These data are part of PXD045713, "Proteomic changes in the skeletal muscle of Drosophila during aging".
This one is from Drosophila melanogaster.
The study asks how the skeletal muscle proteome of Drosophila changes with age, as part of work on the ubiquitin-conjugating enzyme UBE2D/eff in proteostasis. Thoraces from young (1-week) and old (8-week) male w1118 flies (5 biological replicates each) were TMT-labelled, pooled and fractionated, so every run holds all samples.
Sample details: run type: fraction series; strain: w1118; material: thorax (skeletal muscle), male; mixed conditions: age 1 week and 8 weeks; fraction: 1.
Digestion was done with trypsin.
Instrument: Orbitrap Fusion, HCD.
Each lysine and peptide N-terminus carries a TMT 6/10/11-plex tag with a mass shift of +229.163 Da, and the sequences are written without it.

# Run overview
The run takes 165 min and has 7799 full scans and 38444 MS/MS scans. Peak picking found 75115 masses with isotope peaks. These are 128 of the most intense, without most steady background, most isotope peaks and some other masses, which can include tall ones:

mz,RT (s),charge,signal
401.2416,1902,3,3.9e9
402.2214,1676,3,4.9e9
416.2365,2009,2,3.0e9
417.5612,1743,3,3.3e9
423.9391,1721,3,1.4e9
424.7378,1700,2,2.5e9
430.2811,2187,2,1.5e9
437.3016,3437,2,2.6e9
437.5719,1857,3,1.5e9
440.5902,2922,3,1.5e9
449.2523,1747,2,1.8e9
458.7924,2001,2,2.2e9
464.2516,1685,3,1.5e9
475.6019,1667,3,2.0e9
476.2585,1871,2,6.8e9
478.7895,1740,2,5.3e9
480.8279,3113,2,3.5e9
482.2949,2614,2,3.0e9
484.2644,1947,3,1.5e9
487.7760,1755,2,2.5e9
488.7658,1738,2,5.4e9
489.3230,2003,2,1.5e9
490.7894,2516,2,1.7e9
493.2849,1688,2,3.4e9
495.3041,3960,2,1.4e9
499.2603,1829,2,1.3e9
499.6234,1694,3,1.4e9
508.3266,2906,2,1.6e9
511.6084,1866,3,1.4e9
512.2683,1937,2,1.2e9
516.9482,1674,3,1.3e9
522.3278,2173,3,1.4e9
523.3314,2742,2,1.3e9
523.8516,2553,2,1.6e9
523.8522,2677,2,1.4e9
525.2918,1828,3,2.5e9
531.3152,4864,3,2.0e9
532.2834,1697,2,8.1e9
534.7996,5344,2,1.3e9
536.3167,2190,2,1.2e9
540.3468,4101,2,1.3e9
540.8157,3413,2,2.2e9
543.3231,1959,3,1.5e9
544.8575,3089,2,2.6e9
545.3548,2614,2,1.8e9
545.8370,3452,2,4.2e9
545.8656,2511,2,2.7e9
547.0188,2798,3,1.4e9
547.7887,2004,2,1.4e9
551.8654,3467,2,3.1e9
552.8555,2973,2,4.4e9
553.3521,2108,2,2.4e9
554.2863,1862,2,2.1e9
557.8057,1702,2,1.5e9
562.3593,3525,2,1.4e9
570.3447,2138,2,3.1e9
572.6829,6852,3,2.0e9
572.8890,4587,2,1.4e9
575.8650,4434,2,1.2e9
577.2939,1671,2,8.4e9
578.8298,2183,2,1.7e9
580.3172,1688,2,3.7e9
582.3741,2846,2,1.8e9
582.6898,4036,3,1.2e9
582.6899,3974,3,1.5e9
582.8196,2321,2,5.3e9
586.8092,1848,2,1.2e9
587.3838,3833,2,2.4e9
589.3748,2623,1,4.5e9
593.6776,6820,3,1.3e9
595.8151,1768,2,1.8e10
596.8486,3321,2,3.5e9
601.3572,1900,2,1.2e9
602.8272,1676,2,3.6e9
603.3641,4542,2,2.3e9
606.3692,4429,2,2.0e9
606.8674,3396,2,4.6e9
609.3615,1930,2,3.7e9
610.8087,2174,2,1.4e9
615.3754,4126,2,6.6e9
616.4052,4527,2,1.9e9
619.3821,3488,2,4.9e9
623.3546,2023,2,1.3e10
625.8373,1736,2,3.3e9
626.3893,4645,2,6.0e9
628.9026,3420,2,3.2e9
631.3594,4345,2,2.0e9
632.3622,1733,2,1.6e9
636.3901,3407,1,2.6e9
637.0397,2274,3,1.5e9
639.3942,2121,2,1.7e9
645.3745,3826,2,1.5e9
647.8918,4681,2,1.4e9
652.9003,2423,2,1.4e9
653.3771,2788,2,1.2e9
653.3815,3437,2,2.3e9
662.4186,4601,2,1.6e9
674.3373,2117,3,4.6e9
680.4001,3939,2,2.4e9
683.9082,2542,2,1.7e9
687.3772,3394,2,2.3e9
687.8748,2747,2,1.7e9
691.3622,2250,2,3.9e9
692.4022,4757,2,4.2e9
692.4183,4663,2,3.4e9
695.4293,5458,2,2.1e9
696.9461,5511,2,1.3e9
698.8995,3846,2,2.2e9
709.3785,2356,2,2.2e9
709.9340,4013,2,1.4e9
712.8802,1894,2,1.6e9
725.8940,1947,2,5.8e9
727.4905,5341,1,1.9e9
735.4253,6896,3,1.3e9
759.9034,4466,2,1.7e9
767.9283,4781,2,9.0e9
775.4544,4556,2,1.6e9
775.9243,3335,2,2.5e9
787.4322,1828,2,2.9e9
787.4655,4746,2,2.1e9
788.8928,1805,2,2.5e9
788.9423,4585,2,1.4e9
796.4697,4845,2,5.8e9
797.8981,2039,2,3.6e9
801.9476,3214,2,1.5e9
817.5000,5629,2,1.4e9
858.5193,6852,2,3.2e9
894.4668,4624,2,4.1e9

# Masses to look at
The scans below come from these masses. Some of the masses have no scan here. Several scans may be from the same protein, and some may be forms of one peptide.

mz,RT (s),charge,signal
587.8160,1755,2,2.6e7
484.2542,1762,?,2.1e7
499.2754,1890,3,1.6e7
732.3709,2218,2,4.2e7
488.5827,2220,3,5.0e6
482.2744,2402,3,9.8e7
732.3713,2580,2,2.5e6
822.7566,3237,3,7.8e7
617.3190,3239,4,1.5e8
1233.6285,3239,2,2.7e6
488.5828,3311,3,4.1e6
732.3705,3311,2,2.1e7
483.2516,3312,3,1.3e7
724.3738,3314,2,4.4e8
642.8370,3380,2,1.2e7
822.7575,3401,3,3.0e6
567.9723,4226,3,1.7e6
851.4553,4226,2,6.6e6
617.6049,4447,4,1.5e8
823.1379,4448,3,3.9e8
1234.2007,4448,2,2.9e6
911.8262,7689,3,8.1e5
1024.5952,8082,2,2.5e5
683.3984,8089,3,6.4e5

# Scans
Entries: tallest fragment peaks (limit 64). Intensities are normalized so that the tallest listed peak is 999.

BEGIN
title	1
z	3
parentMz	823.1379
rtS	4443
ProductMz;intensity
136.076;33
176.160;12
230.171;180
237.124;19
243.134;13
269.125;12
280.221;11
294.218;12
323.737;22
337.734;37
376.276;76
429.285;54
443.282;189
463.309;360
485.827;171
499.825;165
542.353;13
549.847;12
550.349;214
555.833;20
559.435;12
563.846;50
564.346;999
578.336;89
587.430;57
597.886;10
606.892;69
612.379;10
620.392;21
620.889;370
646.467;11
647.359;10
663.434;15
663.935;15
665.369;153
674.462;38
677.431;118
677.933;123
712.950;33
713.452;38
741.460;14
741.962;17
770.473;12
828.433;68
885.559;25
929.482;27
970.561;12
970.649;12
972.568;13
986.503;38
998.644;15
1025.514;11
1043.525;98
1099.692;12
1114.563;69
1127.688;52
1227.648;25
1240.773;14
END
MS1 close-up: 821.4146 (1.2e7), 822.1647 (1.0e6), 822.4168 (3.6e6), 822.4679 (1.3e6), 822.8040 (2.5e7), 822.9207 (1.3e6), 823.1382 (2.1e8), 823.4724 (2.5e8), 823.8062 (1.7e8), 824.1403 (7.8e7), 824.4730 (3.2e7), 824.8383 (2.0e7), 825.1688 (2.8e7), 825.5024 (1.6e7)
Peptide: KSPNLEILAGGTYSDSK
Est. probability: 0.99
Peaks accounted for:
  136.076 imm. Y
  230.171 whole tag
  243.134 LE internal
  294.218 b1++
  337.734 b2++
  376.276 y1
  443.282 b4++
  463.309 y2
  499.825 b5++
  555.833 b6-NH3++
  559.435 a1
  564.346 b6++
  578.336 y3
  587.430 b1
  612.379 b7-NH3++
  620.889 b7++
  646.467 a2
  647.359 y4-H2O
  665.369 y4
  674.462 b2
  677.431 b8++
  677.933 b8++ isotope
  712.950 b9++
  713.452 b9++ isotope
  741.460 b10++
  741.962 b10++ isotope
  828.433 y5
  885.559 b4
  929.482 y6
  970.649 a5
  986.503 y7
  998.644 b5
  1025.514 y8-H2O
  1043.525 y8
  1099.692 a6
  1114.563 y9
  1127.688 b6
  1227.648 y10
  1240.773 b7

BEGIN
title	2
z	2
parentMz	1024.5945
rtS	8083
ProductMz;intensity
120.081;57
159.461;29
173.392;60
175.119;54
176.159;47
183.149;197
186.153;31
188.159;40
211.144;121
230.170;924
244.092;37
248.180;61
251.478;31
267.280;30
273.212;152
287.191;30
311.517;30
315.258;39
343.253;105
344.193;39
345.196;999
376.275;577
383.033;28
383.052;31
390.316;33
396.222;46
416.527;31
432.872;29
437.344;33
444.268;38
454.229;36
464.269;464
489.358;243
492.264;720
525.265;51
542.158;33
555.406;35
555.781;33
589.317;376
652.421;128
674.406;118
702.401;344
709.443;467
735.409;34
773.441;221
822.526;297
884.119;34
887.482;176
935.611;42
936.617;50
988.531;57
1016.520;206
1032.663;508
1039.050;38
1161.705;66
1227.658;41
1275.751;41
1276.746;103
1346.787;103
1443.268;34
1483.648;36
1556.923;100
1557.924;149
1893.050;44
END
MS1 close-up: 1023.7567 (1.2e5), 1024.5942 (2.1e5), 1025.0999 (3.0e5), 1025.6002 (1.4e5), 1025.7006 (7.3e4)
Peptide: DFPIANEPILGYLK
Est. probability: 0.99
Peaks accounted for:
  120.081 imm. F
  183.149 PI-CO internal
  211.144 PI internal
  230.170 whole tag
  244.092 NE internal
  345.196 b1
  376.275 y1
  396.222 PIAN internal
  454.229 NEPI internal
  464.269 a2
  489.358 y2
  492.264 b2
  525.265 PIANE internal
  589.317 b3
  652.421 y3
  674.406 a4
  702.401 b4
  709.443 y4
  773.441 b5
  822.526 y5
  887.482 b6
  935.611 y6
  936.617 y6 isotope
  988.531 a7
  1016.520 b7
  1032.663 y7
  1161.705 y8
  1275.751 y9
  1346.787 y10
  1556.923 y12
  1557.924 y12 isotope

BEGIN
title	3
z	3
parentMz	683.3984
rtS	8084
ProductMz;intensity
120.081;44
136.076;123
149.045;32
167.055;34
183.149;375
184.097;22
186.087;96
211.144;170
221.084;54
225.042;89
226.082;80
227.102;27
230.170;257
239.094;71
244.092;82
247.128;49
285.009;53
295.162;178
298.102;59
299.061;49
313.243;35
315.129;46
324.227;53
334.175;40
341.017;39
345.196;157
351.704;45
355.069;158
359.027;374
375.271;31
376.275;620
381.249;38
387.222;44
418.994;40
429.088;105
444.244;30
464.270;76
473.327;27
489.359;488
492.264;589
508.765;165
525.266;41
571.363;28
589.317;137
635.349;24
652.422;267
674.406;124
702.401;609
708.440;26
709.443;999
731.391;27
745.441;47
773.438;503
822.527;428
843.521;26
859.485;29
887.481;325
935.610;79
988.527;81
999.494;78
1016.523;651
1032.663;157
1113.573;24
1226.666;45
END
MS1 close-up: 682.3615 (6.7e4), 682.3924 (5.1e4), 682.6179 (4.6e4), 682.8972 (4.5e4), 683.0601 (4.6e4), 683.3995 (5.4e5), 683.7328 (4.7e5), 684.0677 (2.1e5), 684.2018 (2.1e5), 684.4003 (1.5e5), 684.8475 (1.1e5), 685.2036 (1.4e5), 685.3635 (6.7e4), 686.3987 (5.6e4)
The same neutral mass as scan 2, at another charge and at about the same time. Shared peaks include scan 2's b7, y1, y2, y3, y4, y5, y6 and y7.
Peptide: DFPIANEPILGYLK
Est. probability: 0.99
Peaks accounted for:
  120.081 imm. F
  136.076 imm. Y
  183.149 PI-CO internal
  186.087 AN internal
  211.144 PI internal
  226.082 NE-H2O internal
  227.102 EP internal
  230.170 whole tag
  244.092 NE internal
  315.129 ANE internal
  324.227 PIL internal
  334.175 LGY internal
  345.196 b1
  376.275 y1
  381.249 PILG internal
  464.270 a2
  489.359 y2
  492.264 b2
  525.266 PIANE internal
  589.317 b3
  652.422 y3
  674.406 a4
  702.401 b4
  709.443 y4
  745.441 a5
  773.438 b5
  822.527 y5
  859.485 a6
  887.481 b6
  935.610 y6
  988.527 a7
  999.494 b7-NH3
  1016.523 b7
  1032.663 y7
  1113.573 b8
  1226.666 b9

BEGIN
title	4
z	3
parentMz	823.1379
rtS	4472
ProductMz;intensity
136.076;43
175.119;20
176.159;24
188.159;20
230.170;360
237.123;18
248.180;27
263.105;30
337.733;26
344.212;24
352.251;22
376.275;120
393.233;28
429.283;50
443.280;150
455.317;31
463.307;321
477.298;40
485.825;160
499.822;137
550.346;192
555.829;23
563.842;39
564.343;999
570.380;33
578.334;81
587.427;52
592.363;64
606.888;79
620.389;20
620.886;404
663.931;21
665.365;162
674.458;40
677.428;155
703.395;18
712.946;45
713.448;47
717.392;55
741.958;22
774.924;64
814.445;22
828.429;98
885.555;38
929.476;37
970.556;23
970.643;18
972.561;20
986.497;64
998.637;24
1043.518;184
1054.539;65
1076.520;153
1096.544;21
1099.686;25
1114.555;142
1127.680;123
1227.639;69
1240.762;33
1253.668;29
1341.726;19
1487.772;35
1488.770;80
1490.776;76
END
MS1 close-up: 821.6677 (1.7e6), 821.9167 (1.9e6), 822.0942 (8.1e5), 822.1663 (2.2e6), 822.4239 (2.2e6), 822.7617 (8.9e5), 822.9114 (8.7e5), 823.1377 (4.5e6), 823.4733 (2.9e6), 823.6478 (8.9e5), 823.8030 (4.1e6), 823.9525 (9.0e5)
Same precursor as scan 1 and at about the same time. Shared peaks include scan 1's y3, y4, y5, y6, y7, y8, y9 and y10.
Peptide: KSPNLEILAGGTYSDSK
Est. probability: 0.99
Peaks accounted for:
  136.076 imm. Y
  230.170 whole tag
  337.733 b2++
  376.275 y1
  443.280 b4++
  463.307 y2
  499.822 b5++
  555.829 b6-NH3++
  564.343 b6++
  578.334 y3
  587.427 b1
  620.886 b7++
  665.365 y4
  674.458 b2
  677.428 b8++
  712.946 b9++
  713.448 b9++ isotope
  828.429 y5
  885.555 b4
  929.476 y6
  970.643 a5
  986.497 y7
  998.637 b5
  1043.518 y8
  1096.544 y9-H2O
  1099.686 a6
  1114.555 y9
  1127.680 b6
  1227.639 y10
  1240.762 b7

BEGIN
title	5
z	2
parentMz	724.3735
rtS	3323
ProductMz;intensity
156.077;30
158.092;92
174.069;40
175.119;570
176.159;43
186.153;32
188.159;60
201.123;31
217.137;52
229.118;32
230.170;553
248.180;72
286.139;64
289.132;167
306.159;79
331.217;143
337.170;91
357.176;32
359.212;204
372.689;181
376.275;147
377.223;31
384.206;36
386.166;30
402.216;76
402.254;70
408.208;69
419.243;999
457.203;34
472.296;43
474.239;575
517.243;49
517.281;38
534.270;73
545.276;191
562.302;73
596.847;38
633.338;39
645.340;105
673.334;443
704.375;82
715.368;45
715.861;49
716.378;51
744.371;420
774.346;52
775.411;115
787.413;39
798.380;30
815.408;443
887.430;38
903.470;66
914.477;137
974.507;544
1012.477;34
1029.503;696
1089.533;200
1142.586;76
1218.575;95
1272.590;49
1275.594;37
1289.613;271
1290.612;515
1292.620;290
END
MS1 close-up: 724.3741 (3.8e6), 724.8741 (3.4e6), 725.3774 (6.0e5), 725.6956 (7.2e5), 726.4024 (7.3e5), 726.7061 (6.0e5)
Peptide: EDAQAAVDLMR
Est. probability: 0.99
Peaks accounted for:
  158.092 y1-NH3
  175.119 y1
  201.123 DL-CO internal
  229.118 DL internal
  230.170 whole tag
  286.139 AVD internal
  289.132 y2-NH3
  306.159 y2
  331.217 a1
  357.176 AAVD internal
  359.212 b1
  386.166 DAQA internal
  402.216 y3-NH3
  419.243 y3
  474.239 b2
  517.243 y4-NH3
  517.281 a3
  534.270 y4
  545.276 b3
  633.338 y5
  645.340 a4
  673.334 b4
  704.375 y6
  715.368 precursor-H2O++
  715.861 precursor-NH3++
  716.378 a5
  744.371 b5
  775.411 y7
  787.413 a6
  798.380 b6-NH3
  815.408 b6
  903.470 y8
  914.477 b7
  974.507 y9
  1012.477 b8-NH3
  1029.503 b8
  1089.533 y10
  1142.586 b9

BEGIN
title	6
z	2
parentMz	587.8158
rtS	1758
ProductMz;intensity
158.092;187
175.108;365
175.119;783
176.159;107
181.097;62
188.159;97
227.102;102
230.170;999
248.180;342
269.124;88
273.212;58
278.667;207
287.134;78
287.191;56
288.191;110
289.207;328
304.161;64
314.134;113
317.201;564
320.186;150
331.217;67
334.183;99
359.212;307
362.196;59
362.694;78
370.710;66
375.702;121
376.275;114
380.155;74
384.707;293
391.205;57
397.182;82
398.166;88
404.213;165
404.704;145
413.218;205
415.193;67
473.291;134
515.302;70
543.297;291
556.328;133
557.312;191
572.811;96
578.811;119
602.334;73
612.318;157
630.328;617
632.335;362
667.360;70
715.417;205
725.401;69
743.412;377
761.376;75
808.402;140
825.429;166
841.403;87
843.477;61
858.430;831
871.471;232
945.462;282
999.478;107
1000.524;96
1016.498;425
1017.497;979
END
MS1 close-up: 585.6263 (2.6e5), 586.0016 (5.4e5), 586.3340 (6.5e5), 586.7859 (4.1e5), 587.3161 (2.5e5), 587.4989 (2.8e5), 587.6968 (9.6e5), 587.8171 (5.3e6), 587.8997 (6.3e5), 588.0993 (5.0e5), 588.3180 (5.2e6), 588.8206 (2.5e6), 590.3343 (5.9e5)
Peptide: SPESLQER
Est. probability: 0.99
Peaks accounted for:
  158.092 y1-NH3
  175.119 y1
  227.102 PE internal
  230.170 whole tag
  287.134 y2-NH3
  289.207 a1
  304.161 y2
  314.134 PES internal
  317.201 b1
  415.193 y3-NH3
  515.302 a3
  543.297 b3
  578.811 precursor-H2O++
  602.334 a4
  612.318 b4-H2O
  630.328 b4
  632.335 y5
  715.417 a5
  725.401 b5-H2O
  743.412 b5
  761.376 y6
  841.403 y7-NH3
  843.477 a6
  858.430 y7
  871.471 b6

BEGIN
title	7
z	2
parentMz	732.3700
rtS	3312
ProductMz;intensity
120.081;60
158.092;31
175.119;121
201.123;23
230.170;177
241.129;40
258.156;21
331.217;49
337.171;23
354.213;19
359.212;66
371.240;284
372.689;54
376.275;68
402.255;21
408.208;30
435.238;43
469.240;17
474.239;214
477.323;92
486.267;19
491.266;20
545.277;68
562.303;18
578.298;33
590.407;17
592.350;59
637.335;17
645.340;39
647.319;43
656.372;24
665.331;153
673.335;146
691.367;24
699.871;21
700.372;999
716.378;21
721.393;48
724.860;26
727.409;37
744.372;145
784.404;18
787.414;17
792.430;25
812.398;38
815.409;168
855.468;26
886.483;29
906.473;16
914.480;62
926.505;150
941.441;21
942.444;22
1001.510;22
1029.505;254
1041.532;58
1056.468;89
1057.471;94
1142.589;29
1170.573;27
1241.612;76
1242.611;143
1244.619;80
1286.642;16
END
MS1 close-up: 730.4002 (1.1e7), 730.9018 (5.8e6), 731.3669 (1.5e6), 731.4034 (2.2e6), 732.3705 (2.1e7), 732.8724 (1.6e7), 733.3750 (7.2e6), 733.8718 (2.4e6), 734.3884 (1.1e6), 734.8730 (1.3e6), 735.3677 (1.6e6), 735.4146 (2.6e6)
Against scan 5, the neutral mass is about 15.99 Da heavier. Shared peaks include scan 5's b3, b4, b5, b6, b7, b8, b9 and y1. Moved by the same mass: scan 5's y3 to 435.238.
Peptide: EDAQAAVDLM(ox)R
Est. probability: 0.99
Peaks accounted for:
  158.092 y1-NH3
  175.119 y1
  230.170 whole tag
  258.156 y2-CH4SO
  331.217 a1
  359.212 b1
  371.240 y3-CH4SO
  435.238 y3
  474.239 b2
  486.267 y4-CH4SO
  545.277 b3
  645.340 a4
  656.372 y6-CH4SO
  673.335 b4
  700.372 precursor-CH4SO++
  716.378 a5
  727.409 y7-CH4SO
  744.372 b5
  787.414 a6
  815.409 b6
  855.468 y8-CH4SO
  886.483 a7
  914.480 b7
  926.505 y9-CH4SO
  1001.510 a8
  1029.505 b8
  1041.532 y10-CH4SO
  1142.589 b9

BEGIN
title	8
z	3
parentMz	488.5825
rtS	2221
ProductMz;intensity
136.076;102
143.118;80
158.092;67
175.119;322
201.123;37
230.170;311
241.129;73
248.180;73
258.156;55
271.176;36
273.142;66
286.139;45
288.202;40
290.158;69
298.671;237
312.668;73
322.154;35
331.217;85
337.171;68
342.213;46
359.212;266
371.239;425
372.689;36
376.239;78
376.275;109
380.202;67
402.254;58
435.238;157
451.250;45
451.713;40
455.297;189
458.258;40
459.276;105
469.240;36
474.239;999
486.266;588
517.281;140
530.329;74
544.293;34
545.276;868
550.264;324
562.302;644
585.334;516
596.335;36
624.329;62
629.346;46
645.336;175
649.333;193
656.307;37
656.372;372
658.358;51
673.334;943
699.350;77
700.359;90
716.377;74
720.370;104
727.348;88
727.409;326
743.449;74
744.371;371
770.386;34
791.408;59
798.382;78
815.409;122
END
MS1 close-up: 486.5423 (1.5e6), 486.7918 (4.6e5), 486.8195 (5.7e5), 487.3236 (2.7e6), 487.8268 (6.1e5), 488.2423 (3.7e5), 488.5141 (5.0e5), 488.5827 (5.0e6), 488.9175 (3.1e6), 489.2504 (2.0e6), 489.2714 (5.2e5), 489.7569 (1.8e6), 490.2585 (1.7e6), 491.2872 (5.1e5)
Same neutral mass as scan 7, in a different charge state, but 18 min earlier. Recurring here: scan 7's b1, b2, b3, b4, b5, b6, y1 and y3.
Peptide: EDAQAAVDLM(ox)R
Est. probability: 0.99
Peaks accounted for:
  158.092 y1-NH3
  175.119 y1
  230.170 whole tag
  258.156 y2-CH4SO
  286.139 AVD internal
  322.154 y2
  331.217 a1
  359.212 b1
  371.239 y3-CH4SO
  435.238 y3
  474.239 b2
  486.266 y4-CH4SO
  517.281 a3
  545.276 b3
  550.264 y4
  585.334 y5-CH4SO
  645.336 a4
  649.333 y5
  656.307 b4-NH3
  656.372 y6-CH4SO
  673.334 b4
  716.377 a5
  720.370 y6
  727.348 b5-NH3
  727.409 y7-CH4SO
  744.371 b5
  791.408 y7
  798.382 b6-NH3
  815.409 b6

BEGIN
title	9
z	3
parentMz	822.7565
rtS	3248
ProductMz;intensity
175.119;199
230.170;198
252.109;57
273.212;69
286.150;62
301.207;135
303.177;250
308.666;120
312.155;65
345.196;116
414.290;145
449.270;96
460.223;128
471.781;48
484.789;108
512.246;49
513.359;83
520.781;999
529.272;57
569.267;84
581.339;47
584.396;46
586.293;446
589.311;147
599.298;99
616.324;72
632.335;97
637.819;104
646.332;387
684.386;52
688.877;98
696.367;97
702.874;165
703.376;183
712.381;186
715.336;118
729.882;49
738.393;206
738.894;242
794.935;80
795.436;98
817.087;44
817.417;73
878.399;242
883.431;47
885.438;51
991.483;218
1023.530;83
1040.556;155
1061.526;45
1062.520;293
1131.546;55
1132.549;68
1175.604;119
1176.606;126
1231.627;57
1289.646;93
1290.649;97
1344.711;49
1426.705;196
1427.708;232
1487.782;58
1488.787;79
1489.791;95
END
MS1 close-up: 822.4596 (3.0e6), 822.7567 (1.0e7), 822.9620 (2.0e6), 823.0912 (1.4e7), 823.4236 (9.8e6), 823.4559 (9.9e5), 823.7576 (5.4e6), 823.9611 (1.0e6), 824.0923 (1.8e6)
Peptide: DDRIPVDHNLALYEGPEQR
Est. probability: 0.99
Peaks accounted for:
  175.119 y1
  230.170 whole tag
  252.109 HN internal
  286.150 y2-NH3
  303.177 y2
  308.666 b3++
  312.155 PVD internal
  345.196 b1
  460.223 b2
  512.246 y4-NH3
  520.781 b7++
  529.272 y4
  569.267 y5-NH3
  586.293 y5
  589.311 b8++
  599.298 b3-NH3
  616.324 b3
  637.819 b9-NH3++
  646.332 b9++
  702.874 b10++
  703.376 b10++ isotope
  712.381 b4-NH3
  715.336 y6
  729.882 b11-NH3++
  738.393 b11++
  738.894 b11++ isotope
  794.935 b12++
  795.436 b12++ isotope
  817.087 precursor-NH3+++
  817.417 precursor-NH3+++ isotope
  878.399 y7
  991.483 y8
  1023.530 b7-NH3
  1040.556 b7
  1061.526 y18++
  1062.520 y9
  1175.604 y10
  1176.606 y10 isotope
  1289.646 y11
  1290.649 y11 isotope
  1426.705 y12
  1427.708 y12 isotope

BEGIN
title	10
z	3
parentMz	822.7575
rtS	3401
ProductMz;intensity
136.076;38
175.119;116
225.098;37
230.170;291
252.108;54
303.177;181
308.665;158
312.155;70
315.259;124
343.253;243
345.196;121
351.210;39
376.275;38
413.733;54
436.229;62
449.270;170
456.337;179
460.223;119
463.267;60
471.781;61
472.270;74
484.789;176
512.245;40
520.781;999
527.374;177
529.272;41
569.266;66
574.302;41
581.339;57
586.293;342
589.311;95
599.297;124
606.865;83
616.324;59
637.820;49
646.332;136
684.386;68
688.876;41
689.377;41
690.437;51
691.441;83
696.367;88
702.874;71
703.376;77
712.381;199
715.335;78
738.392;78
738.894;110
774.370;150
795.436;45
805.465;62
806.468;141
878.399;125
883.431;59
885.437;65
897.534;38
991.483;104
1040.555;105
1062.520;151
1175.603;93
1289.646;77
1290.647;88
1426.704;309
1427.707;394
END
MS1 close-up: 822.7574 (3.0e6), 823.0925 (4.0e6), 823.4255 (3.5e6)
Same precursor as scan 9, but 3 min later. Shared peaks include that scan's y5, y6, y7, y8, y9, y10, y11 and y12.
Peptide: DDRIPVDHNLALYEGPEQR
Est. probability: 0.99
Peaks accounted for:
  136.076 imm. Y
  175.119 y1
  230.170 whole tag
  252.108 HN internal
  303.177 y2
  308.665 b3++
  312.155 PVD internal
  345.196 b1
  413.733 b5++
  436.229 HNLA internal
  460.223 b2
  463.267 b6++
  512.245 y4-NH3
  520.781 b7++
  529.272 y4
  569.266 y5-NH3
  586.293 y5
  589.311 b8++
  599.297 b3-NH3
  616.324 b3
  637.820 b9-NH3++
  646.332 b9++
  702.874 b10++
  703.376 b10++ isotope
  712.381 b4-NH3
  715.335 y6
  738.392 b11++
  738.894 b11++ isotope
  878.399 y7
  991.483 y8
  1040.555 b7
  1062.520 y9
  1175.603 y10
  1289.646 y11
  1290.647 y11 isotope
  1426.704 y12
  1427.707 y12 isotope

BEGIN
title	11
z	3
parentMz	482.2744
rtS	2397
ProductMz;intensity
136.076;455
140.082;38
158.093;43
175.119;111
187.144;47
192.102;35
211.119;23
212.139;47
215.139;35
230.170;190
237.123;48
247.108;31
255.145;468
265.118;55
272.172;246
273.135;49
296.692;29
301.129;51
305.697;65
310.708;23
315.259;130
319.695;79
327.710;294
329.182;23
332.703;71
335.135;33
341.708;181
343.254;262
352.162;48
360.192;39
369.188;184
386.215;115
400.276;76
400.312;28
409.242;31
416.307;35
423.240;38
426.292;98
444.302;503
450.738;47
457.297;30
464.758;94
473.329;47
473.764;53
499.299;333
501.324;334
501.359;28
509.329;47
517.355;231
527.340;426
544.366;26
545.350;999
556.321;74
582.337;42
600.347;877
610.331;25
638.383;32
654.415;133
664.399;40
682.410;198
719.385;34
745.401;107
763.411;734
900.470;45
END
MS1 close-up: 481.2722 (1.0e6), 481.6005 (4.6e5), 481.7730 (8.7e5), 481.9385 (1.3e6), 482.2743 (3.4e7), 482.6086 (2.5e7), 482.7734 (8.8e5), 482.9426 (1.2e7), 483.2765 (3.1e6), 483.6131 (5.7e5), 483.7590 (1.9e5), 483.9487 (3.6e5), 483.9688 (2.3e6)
Peptide: ITTHYTLNPR
Est. probability: 0.99
Peaks accounted for:
  136.076 imm. Y
  158.093 y1-NH3
  175.119 y1
  187.144 TL-CO internal
  215.139 TL internal
  230.170 whole tag
  237.123 YT-CO internal
  247.108 YT-H2O internal
  255.145 y2-NH3
  265.118 YT internal
  272.172 y2
  273.135 HY-CO internal
  301.129 HY internal
  315.259 a1
  329.182 TLN internal
  332.703 b4-H2O++
  341.708 b4++
  343.254 b1
  369.188 y3-NH3
  386.215 y3
  416.307 a2
  423.240 b5++
  426.292 b2-H2O
  444.302 b2
  450.738 y7++
  464.758 b6-H2O++
  473.764 b6++
  499.299 y4
  517.355 a3
  527.340 b3-H2O
  545.350 b3
  582.337 y5-H2O
  600.347 y5
  654.415 a4
  664.399 b4-H2O
  682.410 b4
  745.401 y6-H2O
  763.411 y6
  900.470 y7

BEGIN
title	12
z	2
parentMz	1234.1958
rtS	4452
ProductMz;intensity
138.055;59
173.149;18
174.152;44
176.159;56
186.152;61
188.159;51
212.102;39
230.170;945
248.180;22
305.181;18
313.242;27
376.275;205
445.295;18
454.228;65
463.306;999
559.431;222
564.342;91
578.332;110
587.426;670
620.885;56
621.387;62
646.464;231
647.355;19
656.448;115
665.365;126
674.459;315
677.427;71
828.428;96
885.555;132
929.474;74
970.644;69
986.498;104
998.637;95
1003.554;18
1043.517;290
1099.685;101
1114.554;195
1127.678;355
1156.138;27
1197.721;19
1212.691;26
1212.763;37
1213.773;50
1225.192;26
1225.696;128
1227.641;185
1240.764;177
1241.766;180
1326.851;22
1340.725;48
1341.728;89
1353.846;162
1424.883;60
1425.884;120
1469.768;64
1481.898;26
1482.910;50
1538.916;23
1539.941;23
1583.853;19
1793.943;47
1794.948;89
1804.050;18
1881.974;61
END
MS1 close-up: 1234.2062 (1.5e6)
Same neutral mass as scan 1, in a different charge state and at about the same time. Shared peaks include that scan's y3, y4, y5, y6, y7, y8, y9 and y10.
Peptide: KSPNLEILAGGTYSDSK
Est. probability: 0.90
Peaks accounted for:
  212.102 PN internal
  230.170 whole tag
  376.275 y1
  445.295 y2-H2O
  454.228 PNLE internal
  463.306 y2
  559.431 a1
  578.332 y3
  587.426 b1
  646.464 a2
  647.355 y4-H2O
  656.448 b2-H2O
  665.365 y4
  674.459 b2
  677.427 b8++
  828.428 y5
  885.555 b4
  929.474 y6
  970.644 a5
  986.498 y7
  998.637 b5
  1043.517 y8
  1099.685 a6
  1114.554 y9
  1127.678 b6
  1212.763 a7
  1213.773 a7 isotope
  1225.192 precursor-H2O++
  1225.696 precursor-NH3++
  1227.641 y10
  1240.764 b7
  1241.766 b7 isotope
  1340.725 y11
  1353.846 b8
  1424.883 b9
  1469.768 y12
  1481.898 b10
  1538.916 b11
  1793.943 y15
  1794.948 y15 isotope

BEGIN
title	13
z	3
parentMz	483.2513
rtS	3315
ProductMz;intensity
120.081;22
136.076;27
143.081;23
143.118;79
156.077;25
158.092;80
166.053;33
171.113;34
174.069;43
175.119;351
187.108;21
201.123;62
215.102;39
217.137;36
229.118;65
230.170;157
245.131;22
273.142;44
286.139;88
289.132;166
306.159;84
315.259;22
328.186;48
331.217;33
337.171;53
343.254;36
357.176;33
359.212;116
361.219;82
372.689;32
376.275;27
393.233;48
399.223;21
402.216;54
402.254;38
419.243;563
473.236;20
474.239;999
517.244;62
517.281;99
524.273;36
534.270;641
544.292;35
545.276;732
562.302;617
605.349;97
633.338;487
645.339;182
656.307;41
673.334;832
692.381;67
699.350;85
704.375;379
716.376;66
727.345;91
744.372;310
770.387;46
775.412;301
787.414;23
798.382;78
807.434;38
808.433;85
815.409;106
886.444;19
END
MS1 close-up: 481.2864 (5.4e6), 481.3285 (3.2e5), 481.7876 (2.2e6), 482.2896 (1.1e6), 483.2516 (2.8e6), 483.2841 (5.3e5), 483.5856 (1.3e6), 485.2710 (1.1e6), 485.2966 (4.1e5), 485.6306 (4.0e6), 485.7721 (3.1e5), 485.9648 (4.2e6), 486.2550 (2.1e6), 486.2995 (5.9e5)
The same neutral mass as scan 5, at another charge and at about the same time. Shared peaks include scan 5's b6, y1, y2, y3, y4, y5, y6 and y7.
Peptide: EDAQAAVDLMR
Est. probability: 0.99
Peaks accounted for:
  143.081 AA internal
  143.118 AV-CO internal
  158.092 y1-NH3
  171.113 AV internal
  175.119 y1
  187.108 VD-CO internal
  201.123 DL-CO internal
  215.102 VD internal
  217.137 LM-CO internal
  229.118 DL internal
  230.170 whole tag
  245.131 LM internal
  286.139 AVD internal
  289.132 y2-NH3
  306.159 y2
  328.186 VDL internal
  331.217 a1
  357.176 AAVD internal
  359.212 b1
  399.223 AVDL internal
  402.216 y3-NH3
  419.243 y3
  474.239 b2
  517.244 y4-NH3
  517.281 a3
  534.270 y4
  545.276 b3
  633.338 y5
  645.339 a4
  656.307 b4-NH3
  673.334 b4
  704.375 y6
  716.376 a5
  727.345 b5-NH3
  744.372 b5
  775.412 y7
  787.414 a6
  798.382 b6-NH3
  815.409 b6
  886.444 y8-NH3

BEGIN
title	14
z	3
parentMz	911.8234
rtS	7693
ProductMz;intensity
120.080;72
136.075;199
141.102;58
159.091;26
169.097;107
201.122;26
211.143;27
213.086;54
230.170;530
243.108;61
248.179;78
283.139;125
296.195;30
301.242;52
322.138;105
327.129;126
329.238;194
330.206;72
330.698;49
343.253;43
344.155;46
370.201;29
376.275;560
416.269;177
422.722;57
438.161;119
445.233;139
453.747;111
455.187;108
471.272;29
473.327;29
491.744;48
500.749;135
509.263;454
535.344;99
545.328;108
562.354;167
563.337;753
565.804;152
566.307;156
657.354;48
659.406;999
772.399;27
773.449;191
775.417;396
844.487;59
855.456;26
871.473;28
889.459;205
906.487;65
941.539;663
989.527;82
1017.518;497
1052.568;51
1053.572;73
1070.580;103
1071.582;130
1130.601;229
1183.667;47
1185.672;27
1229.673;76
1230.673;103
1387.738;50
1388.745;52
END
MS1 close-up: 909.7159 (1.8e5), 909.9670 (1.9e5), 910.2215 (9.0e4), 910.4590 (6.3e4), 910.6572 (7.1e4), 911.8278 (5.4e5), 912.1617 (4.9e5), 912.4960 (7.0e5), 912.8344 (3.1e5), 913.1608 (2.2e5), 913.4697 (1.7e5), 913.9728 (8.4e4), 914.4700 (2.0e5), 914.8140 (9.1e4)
Peptide: VSFPDNQLVTGYLEPANPWK
Est. probability: 0.99
Peaks accounted for:
  120.080 imm. F
  136.075 imm. Y
  141.102 PA-CO internal
  159.091 imm. W
  169.097 PA internal
  201.122 VT internal
  213.086 PD internal
  230.170 whole tag
  243.108 NQ internal
  283.139 PAN internal
  301.242 a1
  322.138 TGY internal
  327.129 PDN internal
  329.238 b1
  330.206 y3++
  376.275 y1
  416.269 b2
  455.187 PDNQ internal
  471.272 y6++
  535.344 a3
  545.328 b3-H2O
  562.354 y2
  563.337 b3
  659.406 y3
  773.449 y4
  775.417 b5
  844.487 y5
  889.459 b6
  941.539 y6
  989.527 a7
  1017.518 b7
  1052.568 y7-H2O
  1070.580 y7
  1071.582 y7 isotope
  1130.601 b8
  1183.667 y8
  1229.673 b9
  1230.673 b9 isotope
  1387.738 b11
  1388.745 b11 isotope

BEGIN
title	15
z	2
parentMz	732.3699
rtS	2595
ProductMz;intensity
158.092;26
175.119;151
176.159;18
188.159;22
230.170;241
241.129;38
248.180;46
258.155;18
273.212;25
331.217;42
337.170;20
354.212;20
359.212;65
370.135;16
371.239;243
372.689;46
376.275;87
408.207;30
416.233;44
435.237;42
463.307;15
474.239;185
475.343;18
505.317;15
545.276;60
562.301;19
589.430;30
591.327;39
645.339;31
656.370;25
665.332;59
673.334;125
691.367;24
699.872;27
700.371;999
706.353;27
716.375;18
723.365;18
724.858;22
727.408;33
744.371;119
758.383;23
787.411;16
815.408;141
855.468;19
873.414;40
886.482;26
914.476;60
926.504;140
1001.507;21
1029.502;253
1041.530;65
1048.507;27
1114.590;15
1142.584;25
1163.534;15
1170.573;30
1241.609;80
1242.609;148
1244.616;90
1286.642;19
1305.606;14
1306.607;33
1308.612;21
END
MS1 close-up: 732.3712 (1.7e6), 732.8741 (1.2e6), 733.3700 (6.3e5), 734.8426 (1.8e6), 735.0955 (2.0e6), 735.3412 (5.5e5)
Same precursor as scan 7, but 12 min earlier. Recurring here: scan 7's b4, b5, b6, b7, b8, b9, y1 and y3.
Peptide: EDAQAAVDLM(ox)R
Est. probability: 0.99
Peaks accounted for:
  158.092 y1-NH3
  175.119 y1
  230.170 whole tag
  258.155 y2-CH4SO
  331.217 a1
  359.212 b1
  371.239 y3-CH4SO
  435.237 y3
  474.239 b2
  545.276 b3
  645.339 a4
  656.370 y6-CH4SO
  673.334 b4
  700.371 precursor-CH4SO++
  716.375 a5
  723.365 precursor-H2O++
  727.408 y7-CH4SO
  744.371 b5
  787.411 a6
  815.408 b6
  855.468 y8-CH4SO
  886.482 a7
  914.476 b7
  926.504 y9-CH4SO
  1001.507 a8
  1029.502 b8
  1041.530 y10-CH4SO
  1114.590 a9
  1142.584 b9

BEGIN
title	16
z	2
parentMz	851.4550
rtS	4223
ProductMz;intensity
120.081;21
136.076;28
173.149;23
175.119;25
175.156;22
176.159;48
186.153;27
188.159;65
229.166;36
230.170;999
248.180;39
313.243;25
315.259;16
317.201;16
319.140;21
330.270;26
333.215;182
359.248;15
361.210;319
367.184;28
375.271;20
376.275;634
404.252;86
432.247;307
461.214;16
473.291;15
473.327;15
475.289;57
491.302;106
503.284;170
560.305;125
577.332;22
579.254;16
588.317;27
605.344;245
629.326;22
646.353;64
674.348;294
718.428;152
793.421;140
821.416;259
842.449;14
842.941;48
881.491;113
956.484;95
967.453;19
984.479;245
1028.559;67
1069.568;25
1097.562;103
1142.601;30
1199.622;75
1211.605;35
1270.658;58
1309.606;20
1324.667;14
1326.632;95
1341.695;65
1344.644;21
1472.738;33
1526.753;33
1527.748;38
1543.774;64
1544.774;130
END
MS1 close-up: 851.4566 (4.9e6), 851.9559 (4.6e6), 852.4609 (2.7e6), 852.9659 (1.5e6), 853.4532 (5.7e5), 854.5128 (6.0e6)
Peptide: MAAGNFYINDK
Est. probability: 0.99
Peaks accounted for:
  120.081 imm. F
  136.076 imm. Y
  230.170 whole tag
  319.140 GNF internal
  333.215 a1
  359.248 y1-NH3
  361.210 b1
  376.275 y1
  404.252 a2
  432.247 b2
  473.291 y2-H2O
  475.289 a3
  491.302 y2
  503.284 b3
  560.305 b4
  588.317 y3-NH3
  605.344 y3
  646.353 a5
  674.348 b5
  718.428 y4
  793.421 a6
  821.416 b6
  842.449 precursor-H2O++
  842.941 precursor-NH3++
  881.491 y5
  956.484 a7
  967.453 b7-NH3
  984.479 b7
  1028.559 y6
  1069.568 a8
  1097.562 b8
  1142.601 y7
  1199.622 y8
  1211.605 b9
  1270.658 y9
  1309.606 b10-NH3
  1324.667 y10-NH3
  1326.632 b10
  1341.695 y10

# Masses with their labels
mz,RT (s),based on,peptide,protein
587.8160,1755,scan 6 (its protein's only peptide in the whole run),SPESLQER,Orcokinin (rests on one peptide)
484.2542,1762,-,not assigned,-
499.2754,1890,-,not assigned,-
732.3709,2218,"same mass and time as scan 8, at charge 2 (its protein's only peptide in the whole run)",EDAQAAVDLM(ox)R,SD22712p (Q8MRU8) (rests on one peptide)
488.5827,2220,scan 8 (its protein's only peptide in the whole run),EDAQAAVDLM(ox)R,SD22712p (Q8MRU8) (rests on one peptide)
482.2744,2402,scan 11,ITTHYTLNPR,Etf-QO
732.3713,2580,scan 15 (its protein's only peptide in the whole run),EDAQAAVDLM(ox)R,SD22712p (Q8MRU8) (rests on one peptide)
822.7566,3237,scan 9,DDRIPVDHNLALYEGPEQR,Etf-QO
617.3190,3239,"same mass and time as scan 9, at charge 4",DDRIPVDHNLALYEGPEQR,Etf-QO
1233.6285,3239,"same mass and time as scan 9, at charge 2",DDRIPVDHNLALYEGPEQR,Etf-QO
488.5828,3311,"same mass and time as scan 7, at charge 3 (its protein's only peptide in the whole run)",EDAQAAVDLM(ox)R,SD22712p (Q8MRU8) (rests on one peptide)
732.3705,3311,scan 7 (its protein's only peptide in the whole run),EDAQAAVDLM(ox)R,SD22712p (Q8MRU8) (rests on one peptide)
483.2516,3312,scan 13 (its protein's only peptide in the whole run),EDAQAAVDLMR,SD22712p (Q8MRU8) (rests on one peptide)
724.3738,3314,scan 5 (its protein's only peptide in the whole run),EDAQAAVDLMR,SD22712p (Q8MRU8) (rests on one peptide)
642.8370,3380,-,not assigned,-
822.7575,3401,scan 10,DDRIPVDHNLALYEGPEQR,Etf-QO
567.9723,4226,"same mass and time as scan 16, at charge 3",MAAGNFYINDK,P5CDh1
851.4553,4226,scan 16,MAAGNFYINDK,P5CDh1
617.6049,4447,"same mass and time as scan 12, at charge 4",KSPNLEILAGGTYSDSK,P5CDh1
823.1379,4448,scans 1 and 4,KSPNLEILAGGTYSDSK,P5CDh1
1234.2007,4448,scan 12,KSPNLEILAGGTYSDSK,P5CDh1
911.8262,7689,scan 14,VSFPDNQLVTGYLEPANPWK,"Uncharacterized protein, isoform C (M9PCB8)"
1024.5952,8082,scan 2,DFPIANEPILGYLK,P5CDh1
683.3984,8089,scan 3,DFPIANEPILGYLK,P5CDh1

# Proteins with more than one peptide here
- Scans 1, 2, 3, 4, 12 and 16: 3 peptides of Multifunctional fusion protein (P5CDh1, Q8T3P0). These scans cover residues 38-51, 419-435 and 509-519 of its 574 residues.
- Scans 9, 10 and 11: 2 peptides of Electron transfer flavoprotein-ubiquinone oxidoreductase (Etf-QO, Q7JWF1). These scans cover residues 31-40 and 528-546 of its 604 residues.